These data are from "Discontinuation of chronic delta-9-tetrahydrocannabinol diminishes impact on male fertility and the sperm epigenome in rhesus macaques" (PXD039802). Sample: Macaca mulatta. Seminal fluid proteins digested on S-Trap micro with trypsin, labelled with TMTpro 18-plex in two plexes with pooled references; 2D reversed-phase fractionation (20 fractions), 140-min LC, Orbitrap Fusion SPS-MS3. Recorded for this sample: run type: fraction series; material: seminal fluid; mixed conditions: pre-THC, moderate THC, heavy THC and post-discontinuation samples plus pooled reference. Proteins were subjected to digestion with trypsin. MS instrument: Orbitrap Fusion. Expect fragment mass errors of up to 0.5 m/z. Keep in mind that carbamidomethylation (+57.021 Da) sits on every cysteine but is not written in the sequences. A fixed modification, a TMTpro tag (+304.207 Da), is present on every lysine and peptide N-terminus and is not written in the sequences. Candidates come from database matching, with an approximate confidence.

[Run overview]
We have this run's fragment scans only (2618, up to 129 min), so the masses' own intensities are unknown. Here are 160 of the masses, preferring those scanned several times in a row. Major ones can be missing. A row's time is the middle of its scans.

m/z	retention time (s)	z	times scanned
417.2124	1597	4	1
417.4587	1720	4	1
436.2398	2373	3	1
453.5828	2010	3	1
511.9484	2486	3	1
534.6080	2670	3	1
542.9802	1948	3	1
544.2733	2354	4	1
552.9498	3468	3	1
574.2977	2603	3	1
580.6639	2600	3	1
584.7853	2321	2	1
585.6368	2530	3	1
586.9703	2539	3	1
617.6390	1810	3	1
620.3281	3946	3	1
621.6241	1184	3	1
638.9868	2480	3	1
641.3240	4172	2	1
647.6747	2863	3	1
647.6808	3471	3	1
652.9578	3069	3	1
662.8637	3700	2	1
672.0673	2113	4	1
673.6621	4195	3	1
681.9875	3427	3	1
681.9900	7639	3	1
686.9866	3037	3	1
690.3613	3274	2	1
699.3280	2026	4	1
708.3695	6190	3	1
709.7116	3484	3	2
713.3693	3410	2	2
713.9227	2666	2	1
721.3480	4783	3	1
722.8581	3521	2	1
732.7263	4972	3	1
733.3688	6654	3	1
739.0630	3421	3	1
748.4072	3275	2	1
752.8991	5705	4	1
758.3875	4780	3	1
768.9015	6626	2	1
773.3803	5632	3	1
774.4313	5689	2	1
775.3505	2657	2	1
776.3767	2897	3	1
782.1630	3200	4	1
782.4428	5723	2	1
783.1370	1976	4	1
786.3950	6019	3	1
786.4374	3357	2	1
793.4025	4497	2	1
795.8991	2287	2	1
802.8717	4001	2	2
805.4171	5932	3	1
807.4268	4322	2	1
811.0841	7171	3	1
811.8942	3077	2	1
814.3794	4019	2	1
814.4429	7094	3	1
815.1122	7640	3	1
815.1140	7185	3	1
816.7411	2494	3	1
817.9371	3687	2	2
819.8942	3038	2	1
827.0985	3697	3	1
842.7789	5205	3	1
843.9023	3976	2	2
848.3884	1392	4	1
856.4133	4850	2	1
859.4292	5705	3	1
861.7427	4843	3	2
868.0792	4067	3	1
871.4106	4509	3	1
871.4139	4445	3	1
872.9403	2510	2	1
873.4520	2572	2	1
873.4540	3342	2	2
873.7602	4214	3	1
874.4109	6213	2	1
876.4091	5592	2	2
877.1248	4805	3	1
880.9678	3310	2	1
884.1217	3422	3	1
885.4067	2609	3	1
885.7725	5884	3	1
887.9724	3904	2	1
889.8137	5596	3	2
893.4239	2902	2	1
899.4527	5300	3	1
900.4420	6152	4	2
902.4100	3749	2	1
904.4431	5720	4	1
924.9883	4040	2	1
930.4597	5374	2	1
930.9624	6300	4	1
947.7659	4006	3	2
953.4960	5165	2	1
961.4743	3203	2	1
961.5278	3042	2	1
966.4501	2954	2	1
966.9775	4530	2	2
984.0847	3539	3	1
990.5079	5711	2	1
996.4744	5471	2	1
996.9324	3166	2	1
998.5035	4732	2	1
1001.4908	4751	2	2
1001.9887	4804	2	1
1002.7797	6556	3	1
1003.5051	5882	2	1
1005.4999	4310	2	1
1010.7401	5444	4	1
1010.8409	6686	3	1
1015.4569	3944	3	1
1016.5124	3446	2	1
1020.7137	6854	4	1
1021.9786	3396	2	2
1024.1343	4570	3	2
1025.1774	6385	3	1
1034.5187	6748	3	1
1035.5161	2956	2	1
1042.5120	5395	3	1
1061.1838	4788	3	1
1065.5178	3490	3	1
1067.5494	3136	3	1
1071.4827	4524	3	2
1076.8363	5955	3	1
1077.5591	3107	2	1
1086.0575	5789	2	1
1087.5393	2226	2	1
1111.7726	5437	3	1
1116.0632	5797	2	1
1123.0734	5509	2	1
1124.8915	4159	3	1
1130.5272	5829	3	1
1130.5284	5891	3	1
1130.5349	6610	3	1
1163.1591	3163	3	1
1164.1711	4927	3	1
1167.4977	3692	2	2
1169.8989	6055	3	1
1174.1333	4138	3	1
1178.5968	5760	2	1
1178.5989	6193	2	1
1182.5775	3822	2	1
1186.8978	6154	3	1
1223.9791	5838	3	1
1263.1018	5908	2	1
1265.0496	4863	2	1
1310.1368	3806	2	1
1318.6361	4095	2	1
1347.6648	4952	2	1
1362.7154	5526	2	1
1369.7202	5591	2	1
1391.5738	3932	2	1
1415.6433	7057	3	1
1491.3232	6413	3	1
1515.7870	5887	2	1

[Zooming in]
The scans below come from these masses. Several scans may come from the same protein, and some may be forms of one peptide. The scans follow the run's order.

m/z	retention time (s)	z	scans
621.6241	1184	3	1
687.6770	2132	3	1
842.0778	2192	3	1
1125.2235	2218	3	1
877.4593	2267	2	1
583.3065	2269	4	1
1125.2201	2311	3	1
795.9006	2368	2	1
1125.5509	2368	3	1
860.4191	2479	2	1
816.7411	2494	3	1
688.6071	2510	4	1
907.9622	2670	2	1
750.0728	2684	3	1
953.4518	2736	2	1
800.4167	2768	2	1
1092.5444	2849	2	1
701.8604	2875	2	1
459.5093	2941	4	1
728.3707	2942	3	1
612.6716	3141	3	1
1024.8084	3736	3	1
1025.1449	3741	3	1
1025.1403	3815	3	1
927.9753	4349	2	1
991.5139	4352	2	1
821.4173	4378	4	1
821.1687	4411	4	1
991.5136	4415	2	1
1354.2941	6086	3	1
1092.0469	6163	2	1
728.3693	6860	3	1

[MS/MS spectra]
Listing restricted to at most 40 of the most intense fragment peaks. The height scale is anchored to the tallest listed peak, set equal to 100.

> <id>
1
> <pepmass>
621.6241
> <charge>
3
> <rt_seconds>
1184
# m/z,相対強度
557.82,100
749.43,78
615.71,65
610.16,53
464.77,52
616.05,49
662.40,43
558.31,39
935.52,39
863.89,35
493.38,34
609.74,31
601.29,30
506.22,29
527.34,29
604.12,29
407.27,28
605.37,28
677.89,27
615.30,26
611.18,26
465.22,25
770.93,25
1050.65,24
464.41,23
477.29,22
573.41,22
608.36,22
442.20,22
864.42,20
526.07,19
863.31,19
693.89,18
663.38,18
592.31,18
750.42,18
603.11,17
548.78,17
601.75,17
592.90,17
ID: HGENAN[+0.9840]GESGQSTNR (confident, 98%)
Source protein: Semenogelin II (A0A5F8AN13)
Assigned peaks: 477.29 y4 | 605.37 y5 +Q | 662.40 y6 +G | 749.43 y7 +S | 935.52 y9 +GE | 1050.65 y10 +N[+0.9840] | 526.07 y10^2+ | 442.20 b1 +H | 407.27 b5^2+ | 464.77 b6^2+ +N[+0.9840] | 493.38 b7^2+ +G | 557.82 b8^2+ +E | 601.29 b9^2+ +S | 693.89 b11^2+ +GQ | 548.78 b8-H2O^2+ | 592.31 b9-H2O^2+ | 615.71 parent-H2O^3+ | 663.38 y6 isotope | 750.42 y7 isotope

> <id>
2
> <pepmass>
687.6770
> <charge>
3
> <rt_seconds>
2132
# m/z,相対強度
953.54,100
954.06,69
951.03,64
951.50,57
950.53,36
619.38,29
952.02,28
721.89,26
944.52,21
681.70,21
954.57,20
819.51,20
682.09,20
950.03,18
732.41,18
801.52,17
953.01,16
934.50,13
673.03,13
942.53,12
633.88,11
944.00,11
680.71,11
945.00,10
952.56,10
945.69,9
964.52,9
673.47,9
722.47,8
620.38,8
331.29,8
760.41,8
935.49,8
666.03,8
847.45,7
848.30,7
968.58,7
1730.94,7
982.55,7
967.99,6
ID: ANEISYQSSSTEERR (confident, 99%)
Source protein: Semenogelin II (A0A5F8AN13)
Assigned peaks: 331.29 y2 +RR | 951.50 y8 | 721.89 y12^2+ | 619.38 b3 +ANE | 732.41 b4 +I | 819.51 b5 +S | 982.55 b6 +Y | 1730.94 b13 | 944.00 b14^2+ +R | 760.41 y6-NH3 | 847.45 y7-NH3 | 934.50 y8-NH3 | 964.52 b6-H2O | 633.88 b9-H2O^2+ | 801.52 b5-H2O or b12^2+ | 681.70 parent-H2O^3+ | 620.38 b3 isotope | 935.49 y8-NH3 isotope

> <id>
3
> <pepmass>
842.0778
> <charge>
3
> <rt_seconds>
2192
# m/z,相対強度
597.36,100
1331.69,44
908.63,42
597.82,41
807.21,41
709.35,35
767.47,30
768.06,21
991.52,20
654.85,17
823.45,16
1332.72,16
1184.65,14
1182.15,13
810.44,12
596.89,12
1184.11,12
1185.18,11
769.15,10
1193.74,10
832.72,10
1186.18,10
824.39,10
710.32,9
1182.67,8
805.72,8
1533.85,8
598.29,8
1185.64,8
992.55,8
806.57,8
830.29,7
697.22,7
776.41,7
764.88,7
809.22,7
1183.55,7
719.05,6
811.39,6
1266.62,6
ID: ECDNPAPQN[+0.9840]GGASCPGRK (fairly confident, 85%); alternatively anything else (doubtful, 15%)
Source protein: Complement C8 alpha chain (C8A, F6U5Q9)
Assigned peaks: 1193.74 y9 | 597.36 y9^2+ | 654.85 y10^2+ +N[+0.9840] | 719.05 y11^2+ +Q | 1533.85 y12 +P | 767.47 y12^2+ | 908.63 y15^2+ +NPA | 709.35 b3 +ECD | 823.45 b4 +N | 991.52 b6 +PA | 1331.69 b9 +PQN[+0.9840] | 710.32 b3 isotope | 824.39 b4 isotope | 992.55 b6 isotope | 1332.72 b9 isotope

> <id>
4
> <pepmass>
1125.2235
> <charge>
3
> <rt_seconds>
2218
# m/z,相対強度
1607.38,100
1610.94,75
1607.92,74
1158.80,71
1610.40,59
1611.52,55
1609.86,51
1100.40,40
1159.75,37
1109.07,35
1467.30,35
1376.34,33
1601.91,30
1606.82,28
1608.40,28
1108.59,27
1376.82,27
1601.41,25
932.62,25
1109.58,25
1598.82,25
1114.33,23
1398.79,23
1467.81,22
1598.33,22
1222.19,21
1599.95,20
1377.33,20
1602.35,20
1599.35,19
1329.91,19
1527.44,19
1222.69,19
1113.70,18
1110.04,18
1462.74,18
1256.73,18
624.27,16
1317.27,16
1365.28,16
ID: HGENANGESGQSTNREQDLLSHEQK (tentative, 60%); alternatively anything else (tentative, 40%)
Source protein: Semenogelin II (A0A5F8AN13), if the peptide is right
Assigned peaks: 932.62 y5 | 1158.80 y7 +LL | 1113.70 b8 | 1108.59 b18^2+ | 1159.75 y7 isotope

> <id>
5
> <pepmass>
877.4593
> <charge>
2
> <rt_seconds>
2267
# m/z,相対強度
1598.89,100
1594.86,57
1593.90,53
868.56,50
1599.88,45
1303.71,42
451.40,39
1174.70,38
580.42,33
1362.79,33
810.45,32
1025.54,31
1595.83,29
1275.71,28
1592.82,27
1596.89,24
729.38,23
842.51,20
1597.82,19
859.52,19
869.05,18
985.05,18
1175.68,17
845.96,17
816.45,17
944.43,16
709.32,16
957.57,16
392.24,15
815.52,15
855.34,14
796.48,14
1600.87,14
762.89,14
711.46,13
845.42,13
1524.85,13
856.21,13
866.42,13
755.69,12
ID: SSSYSQTEEK (confident, 99%)
Source protein: Semenogelin II (A0A5F8AN13)
Assigned peaks: 580.42 y2 +EK | 709.32 y3 +E | 810.45 y4 +T | 1025.54 y6 +SQ | 1275.71 y8 +SY | 1362.79 y9 +S | 392.24 b1 +S | 729.38 b4 +SSY | 816.45 b5 +S | 944.43 b6 +Q | 1174.70 b8 +TE | 1303.71 b9 +E | 711.46 b4-H2O | 451.40 y1 or a2 | 868.56 parent-H2O^2+ | 1175.68 b8 isotope

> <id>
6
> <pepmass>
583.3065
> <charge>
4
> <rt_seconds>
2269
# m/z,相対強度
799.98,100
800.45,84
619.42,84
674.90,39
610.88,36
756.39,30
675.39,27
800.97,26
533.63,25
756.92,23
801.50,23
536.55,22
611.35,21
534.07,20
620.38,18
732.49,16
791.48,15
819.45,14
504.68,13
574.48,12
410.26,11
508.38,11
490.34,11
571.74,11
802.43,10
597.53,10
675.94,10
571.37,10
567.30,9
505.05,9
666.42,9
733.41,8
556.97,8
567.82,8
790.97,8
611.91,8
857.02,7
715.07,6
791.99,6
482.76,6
Relative to scan 2, the neutral mass is about 269.19 Da heavier. Shared peaks include scan 2's b3, b4 and b5.
ID: ANEISYQSSSTEERRLR (fairly confident, 90%)
Source protein: Semenogelin II (A0A5F8AN13)
Assigned peaks: 567.30 y9^2+ | 610.88 y10^2+ +S | 674.90 y11^2+ +Q | 756.39 y12^2+ +Y | 799.98 y13^2+ +S | 490.34 b2 +AN | 619.42 b3 +E | 732.49 b4 +I | 819.45 b5 +S | 790.97 y13-H2O^2+ | 620.38 b3 isotope | 733.41 b4 isotope

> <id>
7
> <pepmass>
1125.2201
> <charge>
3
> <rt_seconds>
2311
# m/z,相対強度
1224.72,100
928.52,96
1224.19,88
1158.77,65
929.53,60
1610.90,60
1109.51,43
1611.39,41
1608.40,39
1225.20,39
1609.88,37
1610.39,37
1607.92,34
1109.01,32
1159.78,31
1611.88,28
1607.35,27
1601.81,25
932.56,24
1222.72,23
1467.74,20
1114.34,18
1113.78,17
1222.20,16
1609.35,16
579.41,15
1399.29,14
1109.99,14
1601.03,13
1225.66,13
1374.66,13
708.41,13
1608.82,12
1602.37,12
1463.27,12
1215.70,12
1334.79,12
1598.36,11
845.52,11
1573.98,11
ID: HGENANGESGQSTNREQDLLSHEQK (fairly confident, 90%)
Source protein: Semenogelin II (A0A5F8AN13)
Assigned peaks: 579.41 y2 +QK | 708.41 y3 +E | 845.52 y4 +H | 932.56 y5 +S | 1158.77 y7 +LL | 1224.19 y19^2+ | 1113.78 b8 | 1573.98 b13 | 1159.78 y7 isotope

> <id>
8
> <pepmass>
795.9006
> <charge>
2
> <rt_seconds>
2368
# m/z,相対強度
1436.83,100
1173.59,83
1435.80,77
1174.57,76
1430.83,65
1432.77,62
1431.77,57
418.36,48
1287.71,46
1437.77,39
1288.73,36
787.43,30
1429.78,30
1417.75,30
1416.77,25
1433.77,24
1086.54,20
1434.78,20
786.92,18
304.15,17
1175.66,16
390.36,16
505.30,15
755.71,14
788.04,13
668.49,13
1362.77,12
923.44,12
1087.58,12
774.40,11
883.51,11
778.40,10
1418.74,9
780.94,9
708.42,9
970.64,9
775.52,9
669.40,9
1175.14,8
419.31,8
ID: ISYQSSSTEER (confident, 99%)
Source protein: Semenogelin II (A0A5F8AN13)
Assigned peaks: 304.15 y2 +ER | 708.42 y6 | 923.44 y8 +QS | 1086.54 y9 +Y | 1173.59 y10 +S | 418.36 b1 +I | 505.30 b2 +S | 668.49 b3 +Y | 883.51 b5 +QS | 970.64 b6 +S | 1287.71 b9 +STE | 1416.77 b10 +E | 390.36 a1 | 778.40 y7-NH3 or b4-H2O | 786.92 parent-H2O^2+ | 419.31 b1 isotope | 1087.58 y9 isotope | 1174.57 y10 isotope | 1288.73 b9 isotope

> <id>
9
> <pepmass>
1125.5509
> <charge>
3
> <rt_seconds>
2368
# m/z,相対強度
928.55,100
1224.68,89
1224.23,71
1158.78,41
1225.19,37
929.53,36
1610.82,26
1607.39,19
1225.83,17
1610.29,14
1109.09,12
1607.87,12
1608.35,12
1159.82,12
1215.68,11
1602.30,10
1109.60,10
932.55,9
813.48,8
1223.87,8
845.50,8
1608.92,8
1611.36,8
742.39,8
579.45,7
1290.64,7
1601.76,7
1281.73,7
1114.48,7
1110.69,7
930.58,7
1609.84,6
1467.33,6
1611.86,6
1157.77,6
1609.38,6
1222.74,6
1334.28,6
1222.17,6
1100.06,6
Compared with scan 7, this peptide measures about 0.99 Da heavier. The peaks in common include that scan's y2, y4, y5, y7 and y19^2+.
ID: HGENAN[+0.9840]GESGQSTNREQDLLSHEQK (fairly confident, 85%); alternatively anything else (doubtful, 15%)
Source protein: Semenogelin II (A0A5F8AN13)
Assigned peaks: 579.45 y2 +QK | 845.50 y4 +HE | 932.55 y5 +S | 1158.78 y7 +LL | 1224.23 y19^2+ | 1281.73 y20^2+ +N[+0.9840] | 1467.33 y24^2+ | 742.39 b4 | 813.48 b5 +A | 928.55 b6 +N[+0.9840] | 1114.48 b8 +GE | 1109.09 b18^2+ | 1222.17 b20^2+ +LL | 1334.28 b22^2+ +SH | 1100.06 b18-H2O^2+ | 929.53 b6 isotope | 1159.82 y7 isotope

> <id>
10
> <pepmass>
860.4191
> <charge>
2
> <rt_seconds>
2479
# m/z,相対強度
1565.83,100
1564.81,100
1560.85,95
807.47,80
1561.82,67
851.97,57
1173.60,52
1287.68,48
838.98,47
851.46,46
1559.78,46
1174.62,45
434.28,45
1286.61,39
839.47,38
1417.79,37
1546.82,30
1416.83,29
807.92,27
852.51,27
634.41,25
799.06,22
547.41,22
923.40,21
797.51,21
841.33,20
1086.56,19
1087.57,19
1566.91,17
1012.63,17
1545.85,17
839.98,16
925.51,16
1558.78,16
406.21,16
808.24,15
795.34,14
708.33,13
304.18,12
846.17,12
Against scan 8, this peptide measures about 129.04 Da heavier. Recurring here: that scan's y2, y6, y8, y9 and y10. Shifted by that mass: that scan's b1 to 547.41 (b2 here), b2 to 634.41 (b3 here), b3 to 797.51 (b4 here), b5 to 1012.63 (b6 here), b9 to 1416.83 (b10 here).
ID: EISYQSSSTEER (confident, 99%)
Source protein: Semenogelin II (A0A5F8AN13)
Assigned peaks: 304.18 y2 +ER | 708.33 y6 | 795.34 y7 +S | 923.40 y8 +Q | 1086.56 y9 +Y | 1173.60 y10 +S | 1286.61 y11 +I | 434.28 b1 +E | 547.41 b2 +I | 634.41 b3 +S | 797.51 b4 +Y | 925.51 b5 +Q | 1012.63 b6 +S | 1287.68 b9 +SST | 1416.83 b10 +E | 1545.85 b11 +E | 406.21 a1 | 851.46 parent-H2O^2+ | 1174.62 y10 isotope

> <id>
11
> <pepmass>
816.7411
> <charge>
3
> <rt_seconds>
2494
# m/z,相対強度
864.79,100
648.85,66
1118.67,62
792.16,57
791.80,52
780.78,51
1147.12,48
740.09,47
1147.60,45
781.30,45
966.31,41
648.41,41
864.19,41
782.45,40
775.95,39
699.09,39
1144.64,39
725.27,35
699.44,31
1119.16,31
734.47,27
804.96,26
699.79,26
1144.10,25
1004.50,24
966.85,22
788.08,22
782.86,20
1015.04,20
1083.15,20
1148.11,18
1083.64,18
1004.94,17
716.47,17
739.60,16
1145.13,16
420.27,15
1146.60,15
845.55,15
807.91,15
ID: DVSQSSSYSQTEEKAHG (leaning, 75%); alternatively anything else (doubtful, 25%)
Source protein: Semenogelin II (A0A5F8AN13), if the peptide is right
Assigned peaks: 716.47 y4 | 845.55 y5 +E | 1015.04 y16^2+ | 420.27 b1 +D | 734.47 b4 +VSQ | 1083.15 b14^2+ | 1118.67 b15^2+ +A | 791.80 b16^3+ +H

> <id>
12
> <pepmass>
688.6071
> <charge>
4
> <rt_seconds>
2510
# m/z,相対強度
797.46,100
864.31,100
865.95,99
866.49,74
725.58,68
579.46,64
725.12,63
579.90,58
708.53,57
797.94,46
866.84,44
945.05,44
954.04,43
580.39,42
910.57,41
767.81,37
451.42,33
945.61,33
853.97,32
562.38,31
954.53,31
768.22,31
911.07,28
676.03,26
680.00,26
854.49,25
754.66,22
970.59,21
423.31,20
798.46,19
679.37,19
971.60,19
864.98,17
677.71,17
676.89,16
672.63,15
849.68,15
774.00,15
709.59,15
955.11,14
Against scan 9, this peptide measures about 623.23 Da lighter. Shared peaks include scan 9's y2. Moved by the same mass, divided by the ion's charge: scan 9's b18^2+ to 797.46 (b12^2+ here), b20^2+ to 910.57 (b14^2+ here).
ID: GESGQSTNREQDLLSHEQK (confident, 99%)
Source protein: Semenogelin II (A0A5F8AN13)
Assigned peaks: 451.42 y1 +K | 579.46 y2 +Q | 708.53 y3 +E | 423.31 y4^2+ +H | 754.66 y17^3+ | 676.03 b10^2+ | 797.46 b12^2+ +QD | 853.97 b13^2+ +L | 910.57 b14^2+ +L | 954.04 b15^2+ +S | 709.59 y3 isotope

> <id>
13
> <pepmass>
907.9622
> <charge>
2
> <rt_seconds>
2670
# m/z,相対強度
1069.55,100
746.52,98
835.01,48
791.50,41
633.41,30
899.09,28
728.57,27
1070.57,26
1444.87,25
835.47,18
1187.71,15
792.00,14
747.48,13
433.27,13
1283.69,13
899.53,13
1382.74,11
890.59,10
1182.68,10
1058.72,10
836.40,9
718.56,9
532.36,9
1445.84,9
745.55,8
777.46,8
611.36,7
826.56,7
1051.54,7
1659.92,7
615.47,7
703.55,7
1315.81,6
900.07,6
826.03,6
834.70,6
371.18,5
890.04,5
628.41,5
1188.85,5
ID: QVTIPSQEQEHSQ (confident, 99%)
Source protein: Semenogelin II (A0A5F8AN13)
Assigned peaks: 371.18 y3 +HSQ | 628.41 y5 +QE | 1069.55 y9 | 1182.68 y10 +I | 1283.69 y11 +T | 1382.74 y12 +V | 433.27 b1 +Q | 532.36 b2 +V | 633.41 b3 +T | 746.52 b4 +I | 1058.72 b7 +PSQ | 1187.71 b8 +E | 1315.81 b9 +Q | 1444.87 b10 +E | 791.50 b11^2+ +H | 835.01 b12^2+ +S | 611.36 y5-NH3 | 1051.54 y9-H2O | 615.47 b3-H2O | 728.57 b4-H2O | 826.56 b5-NH3 | 826.03 b12-H2O^2+ | 718.56 a4 | 899.09 parent-H2O^2+ | 747.48 b4 isotope | 1070.57 y9 isotope | 1188.85 b8 isotope | 1445.84 b10 isotope

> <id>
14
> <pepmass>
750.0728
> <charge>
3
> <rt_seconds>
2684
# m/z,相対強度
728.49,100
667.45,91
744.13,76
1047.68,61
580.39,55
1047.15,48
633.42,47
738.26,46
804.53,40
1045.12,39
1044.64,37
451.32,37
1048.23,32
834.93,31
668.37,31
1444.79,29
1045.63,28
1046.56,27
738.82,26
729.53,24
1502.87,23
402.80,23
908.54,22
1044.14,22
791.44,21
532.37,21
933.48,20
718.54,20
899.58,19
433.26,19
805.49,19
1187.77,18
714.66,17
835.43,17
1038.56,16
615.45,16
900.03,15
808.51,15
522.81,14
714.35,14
Relative to scan 13, the neutral mass is about 433.29 Da heavier. Shared peaks include scan 13's b1, b2, b3, b8, b10, b11^2+ and b12^2+. Moved by the same mass: that scan's y3 to 804.53 (y4 here), y9 to 1502.87 (y10 here).
ID: QVTIPSQEQEHSQ[+0.9840]K (confident, 99%)
Source protein: Semenogelin II (A0A5F8AN13)
Assigned peaks: 451.32 y1 +K | 580.39 y2 +Q[+0.9840] | 667.45 y3 +S | 804.53 y4 +H | 402.80 y4^2+ | 933.48 y5 +E | 1502.87 y10 | 808.51 y11^2+ +I | 908.54 y13^2+ +VT | 433.26 b1 +Q | 532.37 b2 +V | 633.42 b3 +T | 1187.77 b8 | 1444.79 b10 +QE | 791.44 b11^2+ +H | 834.93 b12^2+ +S | 615.45 b3-H2O | 728.49 b4-H2O | 718.54 a4 | 899.58 b13^2+ or y13-H2O^2+ | 744.13 parent-H2O^3+ | 668.37 y3 isotope | 729.53 b4-H2O isotope | 805.49 y4 isotope

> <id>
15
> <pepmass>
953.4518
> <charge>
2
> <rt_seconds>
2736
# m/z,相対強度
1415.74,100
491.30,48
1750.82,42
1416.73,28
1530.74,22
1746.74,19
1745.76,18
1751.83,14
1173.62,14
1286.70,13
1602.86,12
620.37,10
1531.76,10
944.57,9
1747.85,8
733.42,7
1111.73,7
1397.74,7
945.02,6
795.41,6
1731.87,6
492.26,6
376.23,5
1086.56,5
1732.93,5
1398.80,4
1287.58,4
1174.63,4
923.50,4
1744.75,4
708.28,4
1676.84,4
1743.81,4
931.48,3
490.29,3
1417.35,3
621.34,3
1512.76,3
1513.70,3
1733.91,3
Against scan 10, the neutral mass is about 186.07 Da heavier. The peaks in common include scan 10's y7, y8, y9, y10 and y11. Moved by the same mass: scan 10's b1 to 620.37 (b3 here), b2 to 733.42 (b4 here), b5 to 1111.73 (b7 here), b10 to 1602.86 (b12 here), b11 to 1731.87 (b13 here).
ID: AN[+0.9840]EISYQSSSTEER (confident, 98%)
Source protein: Semenogelin II (A0A5F8AN13)
Assigned peaks: 621.34 y5 | 795.41 y7 +SS | 923.50 y8 +Q | 1086.56 y9 +Y | 1173.62 y10 +S | 1286.70 y11 +I | 1415.74 y12 +E | 1530.74 y13 +N[+0.9840] | 376.23 b1 +A | 491.30 b2 +N[+0.9840] | 620.37 b3 +E | 733.42 b4 +I | 1111.73 b7 +SYQ | 1602.86 b12 | 1731.87 b13 +E | 1397.74 y12-H2O | 1512.76 y13-H2O | 944.57 parent-H2O^2+ | 492.26 b2 isotope | 1174.63 y10 isotope | 1287.58 y11 isotope | 1398.80 y12-H2O isotope | 1416.73 y12 isotope | 1531.76 y13 isotope | 1732.93 b13 isotope

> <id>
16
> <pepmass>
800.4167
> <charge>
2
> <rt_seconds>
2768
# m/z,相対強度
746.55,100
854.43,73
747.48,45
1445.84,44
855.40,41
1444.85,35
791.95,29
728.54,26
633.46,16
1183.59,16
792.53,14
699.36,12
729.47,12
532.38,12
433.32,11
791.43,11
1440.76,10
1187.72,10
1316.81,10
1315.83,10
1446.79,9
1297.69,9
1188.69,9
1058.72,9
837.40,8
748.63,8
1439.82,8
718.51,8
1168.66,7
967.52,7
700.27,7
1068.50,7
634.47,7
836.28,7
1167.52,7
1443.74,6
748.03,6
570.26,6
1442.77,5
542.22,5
Compared with scan 13, this peptide measures about 215.09 Da lighter. Recurring here: scan 13's b1, b2, b3, b4, b7, b8, b9 and b10. Shifted by that mass: scan 13's y9 to 854.43 (y7 here), y10 to 967.52 (y8 here), y11 to 1068.50 (y9 here), y12 to 1167.52 (y10 here).
ID: QVTIPSQEQEH (confident, 99%)
Source protein: Semenogelin II (A0A5F8AN13)
Assigned peaks: 542.22 y4 | 854.43 y7 +PSQ | 967.52 y8 +I | 1068.50 y9 +T | 1167.52 y10 +V | 433.32 b1 +Q | 532.38 b2 +V | 633.46 b3 +T | 746.55 b4 +I | 1058.72 b7 +PSQ | 1187.72 b8 +E | 1315.83 b9 +Q | 1444.85 b10 +E | 836.28 y7-H2O | 837.40 y7-NH3 | 728.54 b4-H2O | 1297.69 b9-H2O | 718.51 a4 | 791.43 parent-H2O^2+ | 634.47 b3 isotope | 747.48 b4 isotope | 855.40 y7 isotope | 1188.69 b8 isotope | 1316.81 b9 isotope

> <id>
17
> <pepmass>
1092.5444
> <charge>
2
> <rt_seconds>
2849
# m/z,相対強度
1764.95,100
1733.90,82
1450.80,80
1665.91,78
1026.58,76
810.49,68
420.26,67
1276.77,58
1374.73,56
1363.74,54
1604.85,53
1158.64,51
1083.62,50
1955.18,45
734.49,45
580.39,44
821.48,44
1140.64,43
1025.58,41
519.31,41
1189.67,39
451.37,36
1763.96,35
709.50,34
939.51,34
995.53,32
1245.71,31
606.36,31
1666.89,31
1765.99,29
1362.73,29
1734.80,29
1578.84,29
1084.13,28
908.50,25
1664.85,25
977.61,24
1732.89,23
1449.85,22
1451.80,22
Against scan 5, this peptide measures about 430.17 Da heavier. Shared peaks include scan 5's y2, y3 and y4. Shifted by that mass: scan 5's b6 to 1374.73 (b10 here), b8 to 1604.85 (b12 here), b9 to 1733.90 (b13 here).
ID: DVSQSSSYSQ[+0.9840]TEEK (confident, 99%)
Source protein: Semenogelin II (A0A5F8AN13)
Assigned peaks: 451.37 y1 +K | 580.39 y2 +E | 709.50 y3 +E | 810.49 y4 +T | 939.51 y5 +Q[+0.9840] | 1026.58 y6 +S | 1189.67 y7 +Y | 1276.77 y8 +S | 1363.74 y9 +S | 1450.80 y10 +S | 1578.84 y11 +Q | 1665.91 y12 +S | 1764.95 y13 +V | 420.26 b1 +D | 519.31 b2 +V | 606.36 b3 +S | 734.49 b4 +Q | 821.48 b5 +S | 908.50 b6 +S | 995.53 b7 +S | 1158.64 b8 +Y | 1245.71 b9 +S | 1374.73 b10 +Q[+0.9840] | 1604.85 b12 +TE | 1733.90 b13 +E | 977.61 b7-H2O | 1140.64 b8-H2O | 1083.62 parent-H2O^2+ | 1451.80 y10 isotope | 1666.89 y12 isotope | 1734.80 b13 isotope | 1765.99 y13 isotope

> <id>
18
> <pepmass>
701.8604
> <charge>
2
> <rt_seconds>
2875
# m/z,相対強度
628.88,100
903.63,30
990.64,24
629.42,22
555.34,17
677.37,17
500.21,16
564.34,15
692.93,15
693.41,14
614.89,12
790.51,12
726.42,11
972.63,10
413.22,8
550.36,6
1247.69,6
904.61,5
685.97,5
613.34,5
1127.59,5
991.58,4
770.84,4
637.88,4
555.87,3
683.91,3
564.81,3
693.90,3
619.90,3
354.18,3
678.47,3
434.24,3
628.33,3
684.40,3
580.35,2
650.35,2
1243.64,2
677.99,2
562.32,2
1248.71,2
ID: EQDLLSHEQ (confident, 99%)
Source protein: Semenogelin II (A0A5F8AN13)
Assigned peaks: 413.22 y3 +HEQ | 500.21 y4 +S | 613.34 y5 +L | 726.42 y6 +L | 434.24 b1 +E | 562.32 b2 +Q | 677.37 b3 +D | 790.51 b4 +L | 903.63 b5 +L | 990.64 b6 +S | 1127.59 b7 +H | 564.34 b7^2+ | 628.88 b8^2+ +E | 972.63 b6-H2O | 555.34 b7-H2O^2+ | 692.93 parent-H2O^2+ | 904.61 b5 isotope | 991.58 b6 isotope

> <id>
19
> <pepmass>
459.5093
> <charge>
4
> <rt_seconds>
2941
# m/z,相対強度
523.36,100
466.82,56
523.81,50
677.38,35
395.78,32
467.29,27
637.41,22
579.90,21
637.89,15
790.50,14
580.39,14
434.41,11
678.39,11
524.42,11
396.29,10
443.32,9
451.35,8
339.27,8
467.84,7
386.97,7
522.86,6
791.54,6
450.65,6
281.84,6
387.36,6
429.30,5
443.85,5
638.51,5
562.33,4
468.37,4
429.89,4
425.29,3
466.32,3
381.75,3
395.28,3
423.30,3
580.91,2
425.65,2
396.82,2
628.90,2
Compared with scan 18, the neutral mass is about 432.30 Da heavier. Shared peaks include that scan's b2, b3 and b4.
ID: EQDLLSHEQK (confident, 99%)
Source protein: Semenogelin II (A0A5F8AN13)
Assigned peaks: 451.35 y1 +K | 423.30 y4^2+ +HEQ | 466.82 y5^2+ +S | 523.36 y6^2+ +L | 579.90 y7^2+ +L | 637.41 y8^2+ +D | 562.33 b2 +EQ | 677.38 b3 +D | 339.27 b3^2+ | 790.50 b4 +L | 395.78 b4^2+ | 443.32 b5-H2O^2+ | 434.41 b1 or y1-NH3 | 678.39 b3 isotope | 791.54 b4 isotope

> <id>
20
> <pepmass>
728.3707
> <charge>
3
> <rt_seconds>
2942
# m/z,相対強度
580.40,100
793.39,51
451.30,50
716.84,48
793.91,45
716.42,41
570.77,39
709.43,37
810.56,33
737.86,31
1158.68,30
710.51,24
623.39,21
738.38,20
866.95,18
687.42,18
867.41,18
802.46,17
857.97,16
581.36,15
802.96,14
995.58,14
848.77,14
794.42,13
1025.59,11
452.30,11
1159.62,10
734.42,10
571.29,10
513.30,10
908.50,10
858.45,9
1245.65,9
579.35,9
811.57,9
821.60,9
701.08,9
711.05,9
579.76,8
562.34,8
Against scan 17, this peptide measures about 0.98 Da lighter. The peaks in common include scan 17's b6, b7, b8, b9, y1, y2, y3 and y4.
ID: DVSQSSSYSQTEEK (confident, 99%)
Source protein: Semenogelin II (A0A5F8AN13)
Assigned peaks: 451.30 y1 +K | 580.40 y2 +E | 709.43 y3 +E | 810.56 y4 +T | 1025.59 y6 +SQ | 513.30 y6^2+ | 734.42 b4 | 821.60 b5 +S | 908.50 b6 +S | 995.58 b7 +S | 1158.68 b8 +Y | 579.76 b8^2+ | 1245.65 b9 +S | 623.39 b9^2+ | 687.42 b10^2+ +Q | 737.86 b11^2+ +T | 802.46 b12^2+ +E | 866.95 b13^2+ +E | 562.34 y2-H2O | 570.77 b8-H2O^2+ | 857.97 b13-H2O^2+ | 716.42 b4-H2O or y10-H2O^2+ | 452.30 y1 isotope | 581.36 y2 isotope | 811.57 y4 isotope | 1159.62 b8 isotope

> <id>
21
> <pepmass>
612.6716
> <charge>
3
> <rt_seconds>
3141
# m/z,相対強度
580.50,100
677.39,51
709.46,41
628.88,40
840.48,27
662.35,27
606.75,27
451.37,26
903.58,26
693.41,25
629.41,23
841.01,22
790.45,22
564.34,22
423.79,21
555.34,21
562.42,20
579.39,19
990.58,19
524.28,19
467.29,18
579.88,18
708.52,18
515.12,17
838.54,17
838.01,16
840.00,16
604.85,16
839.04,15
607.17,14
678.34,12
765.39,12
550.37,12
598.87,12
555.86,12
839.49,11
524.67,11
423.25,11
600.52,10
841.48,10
Compared with scan 19, the neutral mass is about 0.98 Da heavier. Shared peaks include scan 19's b3, b4, y1, y4^2+ and y5^2+.
ID: EQDLLSHEQ[+0.9840]K (fairly confident, 95%)
Source protein: Semenogelin II (A0A5F8AN13)
Assigned peaks: 451.37 y1 +K | 709.46 y3 +EQ[+0.9840] | 423.79 y4^2+ +H | 467.29 y5^2+ +S | 677.39 b3 +EQD | 790.45 b4 +L | 903.58 b5 +L | 990.58 b6 +S | 564.34 b7^2+ +H | 628.88 b8^2+ +E | 562.42 b2 or y2-H2O | 580.50 y2 or y7^2+ | 606.75 parent-H2O^3+ | 678.34 b3 isotope

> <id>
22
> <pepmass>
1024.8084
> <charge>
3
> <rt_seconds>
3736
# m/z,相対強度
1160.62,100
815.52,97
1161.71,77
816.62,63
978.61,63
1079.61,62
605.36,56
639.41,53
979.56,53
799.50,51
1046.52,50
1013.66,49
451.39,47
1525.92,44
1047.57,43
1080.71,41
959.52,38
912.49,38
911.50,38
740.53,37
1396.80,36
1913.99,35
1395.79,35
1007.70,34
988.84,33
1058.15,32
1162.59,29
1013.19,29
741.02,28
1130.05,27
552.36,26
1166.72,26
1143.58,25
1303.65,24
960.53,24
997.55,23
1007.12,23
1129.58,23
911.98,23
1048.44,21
ID: GNEPIYTSTQEDCINSCCSTK (confident, 99%)
Source protein: MANSC domain containing 1 (MANSC1, A0A1D5R7E9)
Assigned peaks: 451.39 y1 +K | 552.36 y2 +T | 639.41 y3 +S | 799.50 y4 +C | 959.52 y5 +C | 1046.52 y6 +S | 1160.62 y7 +N | 997.55 y14^2+ | 1129.58 y16^2+ +YT | 605.36 b3 +GNE | 815.52 b5 +PI | 978.61 b6 +Y | 1079.61 b7 +T | 1166.72 b8 +S | 1395.79 b10 +TQ | 1143.58 y7-NH3 | 816.62 b5 isotope | 1080.71 b7 isotope | 1161.71 y7 isotope | 1396.80 b10 isotope

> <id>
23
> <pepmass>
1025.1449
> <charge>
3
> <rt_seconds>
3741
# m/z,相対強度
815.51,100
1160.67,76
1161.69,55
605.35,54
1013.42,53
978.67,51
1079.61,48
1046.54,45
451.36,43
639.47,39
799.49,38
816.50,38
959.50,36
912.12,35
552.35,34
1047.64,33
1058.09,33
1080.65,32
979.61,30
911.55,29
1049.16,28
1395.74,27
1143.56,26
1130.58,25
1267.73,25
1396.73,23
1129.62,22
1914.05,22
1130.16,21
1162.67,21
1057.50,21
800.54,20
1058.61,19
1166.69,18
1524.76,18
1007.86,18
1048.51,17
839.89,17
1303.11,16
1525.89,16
ID: GNEPIYTSTQEDCINSCCSTK isolated at M+1 (fairly confident, 95%)
Source protein: MANSC domain containing 1 (MANSC1, A0A1D5R7E9)
Assigned peaks: 451.36 y1 +K | 552.35 y2 +T | 639.47 y3 +S | 799.49 y4 +C | 959.50 y5 +C | 1046.54 y6 +S | 1160.67 y7 +N | 1129.62 y16^2+ | 605.35 b3 +GNE | 815.51 b5 +PI | 978.67 b6 +Y | 1079.61 b7 +T | 1166.69 b8 +S | 1267.73 b9 +T | 1395.74 b10 +Q | 1524.76 b11 +E | 1057.50 b16^2+ | 1143.56 y7-NH3 | 800.54 y4 isotope | 816.50 b5 isotope | 979.61 b6 isotope | 1047.64 y6 isotope | 1080.65 b7 isotope | 1161.69 y7 isotope | 1396.73 b10 isotope | 1525.89 b11 isotope

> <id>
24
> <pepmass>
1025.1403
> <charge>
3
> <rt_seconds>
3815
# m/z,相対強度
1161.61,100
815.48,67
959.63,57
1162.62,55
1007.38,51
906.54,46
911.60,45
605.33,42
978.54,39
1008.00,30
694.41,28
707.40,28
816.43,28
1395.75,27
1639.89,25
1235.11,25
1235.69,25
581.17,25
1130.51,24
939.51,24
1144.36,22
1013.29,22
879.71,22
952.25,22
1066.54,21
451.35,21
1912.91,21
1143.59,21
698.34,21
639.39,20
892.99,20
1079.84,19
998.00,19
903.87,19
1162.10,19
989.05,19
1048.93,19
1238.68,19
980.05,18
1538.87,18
Relative to scan 22, this peptide measures about 1.00 Da heavier. The peaks in common include that scan's b3, b5, b6, b10, y1, y3, y5 and y14^2+.
ID: GNEPIYTSTQEDCIN[+0.9840]SCCSTK (fairly confident, 95%)
Source protein: MANSC domain containing 1 (MANSC1, A0A1D5R7E9)
Assigned peaks: 451.35 y1 +K | 639.39 y3 +ST | 959.63 y5 +CC | 1161.61 y7 +N[+0.9840]S | 903.87 y12^2+ | 998.00 y14^2+ +ST | 1235.11 y18^2+ | 605.33 b3 +GNE | 815.48 b5 +PI | 978.54 b6 +Y | 1395.75 b10 | 698.34 b10^2+ | 1639.89 b12 +ED | 1912.91 b14 +CI | 1143.59 y7-H2O | 989.05 y14-H2O^2+ | 1048.93 y15^2+ or b16-H2O^2+ | 816.43 b5 isotope

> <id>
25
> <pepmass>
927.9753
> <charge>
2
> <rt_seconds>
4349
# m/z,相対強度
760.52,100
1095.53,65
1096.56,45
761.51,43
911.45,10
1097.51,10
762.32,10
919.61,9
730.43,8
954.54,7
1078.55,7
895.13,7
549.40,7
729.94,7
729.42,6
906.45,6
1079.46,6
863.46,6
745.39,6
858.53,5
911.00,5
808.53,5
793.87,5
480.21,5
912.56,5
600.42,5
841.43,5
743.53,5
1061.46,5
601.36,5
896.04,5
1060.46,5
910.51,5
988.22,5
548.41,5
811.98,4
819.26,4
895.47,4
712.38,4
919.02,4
ID: unassigned

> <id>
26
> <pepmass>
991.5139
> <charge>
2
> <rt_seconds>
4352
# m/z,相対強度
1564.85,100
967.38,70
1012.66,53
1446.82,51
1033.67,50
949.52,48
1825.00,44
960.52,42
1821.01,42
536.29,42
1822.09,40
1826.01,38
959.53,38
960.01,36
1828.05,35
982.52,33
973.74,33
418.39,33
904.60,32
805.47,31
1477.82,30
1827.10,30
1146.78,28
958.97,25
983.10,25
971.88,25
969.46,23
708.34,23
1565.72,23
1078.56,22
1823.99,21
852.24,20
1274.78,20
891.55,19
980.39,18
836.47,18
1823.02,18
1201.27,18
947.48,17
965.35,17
ID: ISGGSVVELQGDEMTR (confident, 99%)
Source protein: Isocitrate dehydrogenase [NADP] (IDH1, F7GN57)
Assigned peaks: 536.29 y4 | 708.34 y6 +GD | 836.47 y7 +Q | 949.52 y8 +L | 1078.56 y9 +E | 1477.82 y14 | 1564.85 y15 +S | 418.39 b1 +I | 805.47 b6 | 904.60 b7 +V | 1033.67 b8 +E | 1146.78 b9 +L | 1274.78 b10 +Q | 1446.82 b12 +GD | 982.52 parent-H2O^2+ | 1565.72 y15 isotope

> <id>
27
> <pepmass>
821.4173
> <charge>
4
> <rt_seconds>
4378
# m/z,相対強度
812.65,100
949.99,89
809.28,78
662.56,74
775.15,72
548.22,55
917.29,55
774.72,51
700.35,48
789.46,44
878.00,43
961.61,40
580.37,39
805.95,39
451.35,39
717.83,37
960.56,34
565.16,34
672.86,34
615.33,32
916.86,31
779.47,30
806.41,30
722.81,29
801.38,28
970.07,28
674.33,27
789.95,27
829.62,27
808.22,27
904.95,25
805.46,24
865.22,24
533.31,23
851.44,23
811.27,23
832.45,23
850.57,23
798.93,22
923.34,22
ID: HQHGSHGALDVVIVEHEGDGN[+0.9840]HHLVQR (leaning, 70%); alternatively HQHGSHGALDVVIVEHEGDGNHHLVQR isolated at M+1 (doubtful, 10%); alternatively HQHGSHGALDVVIVEHEGDGNHHLVQ[+0.9840]R (doubtful, 5%); alternatively anything else (doubtful, 15%)
Source protein: Semenogelin II (A0A5F8AN13)
Assigned peaks (best match): 789.46 y6 | 961.61 y8 +GN[+0.9840] | 970.07 y17^2+ | 851.44 b5 | 615.33 b9^2+ | 672.86 b10^2+ +D | 832.45 b21^3+ | 805.46 y14-H2O^2+ or y22-H2O^3+ | 878.00 b14^2+ or b22^3+

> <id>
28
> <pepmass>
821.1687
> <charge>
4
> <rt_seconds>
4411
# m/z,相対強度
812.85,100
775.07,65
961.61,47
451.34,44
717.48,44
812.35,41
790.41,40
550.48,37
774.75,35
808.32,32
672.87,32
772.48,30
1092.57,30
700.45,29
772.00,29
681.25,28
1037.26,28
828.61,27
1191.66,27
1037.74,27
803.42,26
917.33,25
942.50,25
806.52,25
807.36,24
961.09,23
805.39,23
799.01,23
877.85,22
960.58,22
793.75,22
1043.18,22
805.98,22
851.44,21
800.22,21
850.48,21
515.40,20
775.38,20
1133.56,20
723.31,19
ID: HQHGSHGALDVVIVEHEGDGNHHLVQR (fairly confident, 90%)
Source protein: Semenogelin II (A0A5F8AN13)
Assigned peaks: 515.40 y4 | 960.58 y8 | 851.44 b5 | 672.87 b10^2+ | 772.00 b12^2+ +VV | 828.61 b13^2+ +I | 717.48 b17^3+ | 775.07 b19^3+ +GD | 877.85 b14^2+ or b22^3+ | 942.50 b15^2+ or y8-H2O

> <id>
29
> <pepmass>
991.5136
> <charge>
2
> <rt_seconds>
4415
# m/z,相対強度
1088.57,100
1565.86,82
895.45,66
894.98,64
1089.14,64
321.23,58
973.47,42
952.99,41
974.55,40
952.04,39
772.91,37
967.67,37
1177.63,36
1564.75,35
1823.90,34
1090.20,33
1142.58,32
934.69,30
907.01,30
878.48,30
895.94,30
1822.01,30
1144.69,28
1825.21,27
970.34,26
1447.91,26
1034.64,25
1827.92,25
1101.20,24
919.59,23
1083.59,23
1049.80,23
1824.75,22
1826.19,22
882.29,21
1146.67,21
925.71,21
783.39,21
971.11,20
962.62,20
ID: ISGGSVVELQGDEMTR (tentative, 60%); alternatively anything else (tentative, 40%)
Source protein: Isocitrate dehydrogenase [NADP] (IDH1, F7GN57), if the peptide is right
Assigned peaks: 1177.63 y10 | 1564.75 y15 | 1146.67 b9

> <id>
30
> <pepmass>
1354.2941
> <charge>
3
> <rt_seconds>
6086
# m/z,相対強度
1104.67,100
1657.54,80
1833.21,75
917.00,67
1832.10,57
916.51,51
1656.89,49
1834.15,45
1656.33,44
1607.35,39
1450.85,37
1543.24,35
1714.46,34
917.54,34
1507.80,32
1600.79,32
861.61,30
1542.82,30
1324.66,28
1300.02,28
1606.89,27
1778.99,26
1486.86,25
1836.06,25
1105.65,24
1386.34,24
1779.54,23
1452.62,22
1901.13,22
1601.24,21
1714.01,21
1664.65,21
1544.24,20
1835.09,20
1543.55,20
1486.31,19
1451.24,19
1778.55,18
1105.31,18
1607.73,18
ID: DNLTLWTSDMQGDGEEQN[+0.9840]KEALQDVEDENQ (doubtful, 25%); alternatively DNLTLWTSDMQGDGEEQNKEALQ[+0.9840]DVEDENQ (doubtful, 20%); alternatively DNLTLWTSDMQGDGEEQ[+0.9840]NKEALQDVEDENQ (doubtful, 15%); alternatively DNLTLWTSDMQ[+0.9840]GDGEEQNKEALQDVEDENQ (doubtful, 15%); alternatively anything else (doubtful, 25%)
Too few site-determining ions to place the modification firmly.
Source protein: 14-3-3 protein epsilon (YWHAE, I0FUX3), if the peptide is right
Assigned peaks (best match): 1507.80 y24^2+ | 1600.79 y25^2+ +W | 1657.54 y26^2+ +L | 1451.24 b20^2+ | 1486.86 b21^2+ +A | 1543.24 b22^2+ +L | 1607.35 b23^2+ +Q | 1664.65 b24^2+ +D | 1714.46 b25^2+ +V | 1778.99 b26^2+ +E | 1901.13 b28^2+ +DE | 861.61 b5 or y12^2+

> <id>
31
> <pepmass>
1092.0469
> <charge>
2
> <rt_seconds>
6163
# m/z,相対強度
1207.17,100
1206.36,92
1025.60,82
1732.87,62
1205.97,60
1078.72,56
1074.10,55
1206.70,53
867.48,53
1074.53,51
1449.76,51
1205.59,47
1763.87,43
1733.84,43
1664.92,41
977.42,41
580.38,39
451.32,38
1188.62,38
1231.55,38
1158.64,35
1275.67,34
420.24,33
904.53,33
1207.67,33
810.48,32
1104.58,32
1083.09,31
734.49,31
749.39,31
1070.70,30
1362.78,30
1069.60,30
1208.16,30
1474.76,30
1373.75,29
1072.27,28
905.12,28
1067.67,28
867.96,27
The same neutral mass as scan 20, at another charge, but 54 min later. Shared peaks include that scan's b4, b8, y1, y2, y4 and y6.
ID: DVSQSSSYSQTEEK (confident, 99%)
Source protein: Semenogelin II (A0A5F8AN13)
Assigned peaks: 451.32 y1 +K | 580.38 y2 +E | 810.48 y4 +TE | 1025.60 y6 +SQ | 1188.62 y7 +Y | 1275.67 y8 +S | 1362.78 y9 +S | 1449.76 y10 +S | 1664.92 y12 +SQ | 1763.87 y13 +V | 420.24 b1 +D | 734.49 b4 +VSQ | 1158.64 b8 | 1373.75 b10 +SQ | 1474.76 b11 +T | 1732.87 b13 +EE | 1083.09 parent-H2O^2+ | 1733.84 b13 isotope

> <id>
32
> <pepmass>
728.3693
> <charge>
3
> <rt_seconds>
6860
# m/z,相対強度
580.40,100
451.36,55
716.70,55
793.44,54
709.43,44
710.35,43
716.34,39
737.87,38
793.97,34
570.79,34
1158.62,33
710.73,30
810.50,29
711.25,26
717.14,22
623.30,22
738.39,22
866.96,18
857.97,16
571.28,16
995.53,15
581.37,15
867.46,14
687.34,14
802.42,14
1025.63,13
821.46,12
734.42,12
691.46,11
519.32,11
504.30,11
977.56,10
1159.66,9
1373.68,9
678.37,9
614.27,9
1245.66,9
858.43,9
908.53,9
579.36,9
The same precursor as scan 20, but 65 min later. Shared peaks include that scan's b11^2+, b12^2+, b13^2+, y1, y2, y3, y4 and y6.
ID: DVSQSSSYSQTEEK (confident, 99%)
Source protein: Semenogelin II (A0A5F8AN13)
Assigned peaks: 451.36 y1 +K | 580.40 y2 +E | 709.43 y3 +E | 810.50 y4 +T | 1025.63 y6 +SQ | 519.32 b2 +DV | 734.42 b4 +SQ | 821.46 b5 +S | 908.53 b6 +S | 995.53 b7 +S | 1158.62 b8 +Y | 1245.66 b9 +S | 623.30 b9^2+ | 1373.68 b10 +Q | 687.34 b10^2+ | 737.87 b11^2+ +T | 802.42 b12^2+ +E | 866.96 b13^2+ +E | 691.46 y3-H2O | 977.56 b7-H2O | 570.79 b8-H2O^2+ | 614.27 b9-H2O^2+ | 678.37 b10-H2O^2+ | 857.97 b13-H2O^2+ | 716.34 b4-H2O or y10-H2O^2+ | 581.37 y2 isotope | 1159.66 b8 isotope

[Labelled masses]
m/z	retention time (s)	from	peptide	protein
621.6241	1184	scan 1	HGENAN[+0.9840]GESGQSTNR	Semenogelin II (A0A5F8AN13)
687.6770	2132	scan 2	ANEISYQSSSTEERR	Semenogelin II (A0A5F8AN13)
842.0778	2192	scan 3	ECDNPAPQN[+0.9840]GGASCPGRK	C8A
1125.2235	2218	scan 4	HGENANGESGQSTNREQDLLSHEQK (uncertain)	Semenogelin II (A0A5F8AN13), if the peptide is right
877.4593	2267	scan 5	SSSYSQTEEK	Semenogelin II (A0A5F8AN13)
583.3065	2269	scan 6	ANEISYQSSSTEERRLR	Semenogelin II (A0A5F8AN13)
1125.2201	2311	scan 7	HGENANGESGQSTNREQDLLSHEQK	Semenogelin II (A0A5F8AN13)
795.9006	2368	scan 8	ISYQSSSTEER	Semenogelin II (A0A5F8AN13)
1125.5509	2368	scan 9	HGENAN[+0.9840]GESGQSTNREQDLLSHEQK	Semenogelin II (A0A5F8AN13)
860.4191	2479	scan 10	EISYQSSSTEER	Semenogelin II (A0A5F8AN13)
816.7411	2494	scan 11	DVSQSSSYSQTEEKAHG (uncertain)	Semenogelin II (A0A5F8AN13), if the peptide is right
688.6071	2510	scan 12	GESGQSTNREQDLLSHEQK	Semenogelin II (A0A5F8AN13)
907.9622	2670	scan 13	QVTIPSQEQEHSQ	Semenogelin II (A0A5F8AN13)
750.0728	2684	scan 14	QVTIPSQEQEHSQ[+0.9840]K	Semenogelin II (A0A5F8AN13)
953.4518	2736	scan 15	AN[+0.9840]EISYQSSSTEER	Semenogelin II (A0A5F8AN13)
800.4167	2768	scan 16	QVTIPSQEQEH	Semenogelin II (A0A5F8AN13)
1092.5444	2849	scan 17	DVSQSSSYSQ[+0.9840]TEEK	Semenogelin II (A0A5F8AN13)
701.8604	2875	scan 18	EQDLLSHEQ	Semenogelin II (A0A5F8AN13)
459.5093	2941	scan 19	EQDLLSHEQK	Semenogelin II (A0A5F8AN13)
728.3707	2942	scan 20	DVSQSSSYSQTEEK	Semenogelin II (A0A5F8AN13)
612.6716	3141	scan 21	EQDLLSHEQ[+0.9840]K	Semenogelin II (A0A5F8AN13)
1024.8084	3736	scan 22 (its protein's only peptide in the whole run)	GNEPIYTSTQEDCINSCCSTK	MANSC1 (rests on one peptide)
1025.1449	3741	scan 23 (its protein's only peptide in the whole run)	GNEPIYTSTQEDCINSCCSTK isolated at M+1	MANSC1 (rests on one peptide)
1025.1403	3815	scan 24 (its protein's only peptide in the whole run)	GNEPIYTSTQEDCIN[+0.9840]SCCSTK	MANSC1 (rests on one peptide)
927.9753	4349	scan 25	not assigned	-
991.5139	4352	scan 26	ISGGSVVELQGDEMTR	IDH1
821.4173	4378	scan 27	HQHGSHGALDVVIVEHEGDGN[+0.9840]HHLVQR (modification uncertain)	Semenogelin II (A0A5F8AN13)
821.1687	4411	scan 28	HQHGSHGALDVVIVEHEGDGNHHLVQR	Semenogelin II (A0A5F8AN13)
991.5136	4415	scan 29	ISGGSVVELQGDEMTR (uncertain)	IDH1, if the peptide is right
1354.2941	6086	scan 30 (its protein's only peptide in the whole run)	DNLTLWTSDMQGDGEEQN[+0.9840]KEALQDVEDENQ (only a guess)	YWHAE, if the peptide is right (rests on one peptide)
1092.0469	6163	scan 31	DVSQSSSYSQTEEK	Semenogelin II (A0A5F8AN13)
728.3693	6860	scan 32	DVSQSSSYSQTEEK	Semenogelin II (A0A5F8AN13)

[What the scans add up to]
- Scans 1, 2, 5, 6, 7, 8, 9, 10, 12, 13, 14, 15, 16, 17, 18, 19, 20, 21, 27, 28, 31 and 32: 16 peptides of Semenogelin II (A0A5F8AN13). These scans cover residues 337-353, 383-396, 542-555, 693-717 and 720-746 of its 756 residues. Scans 4 and 11 may belong here too.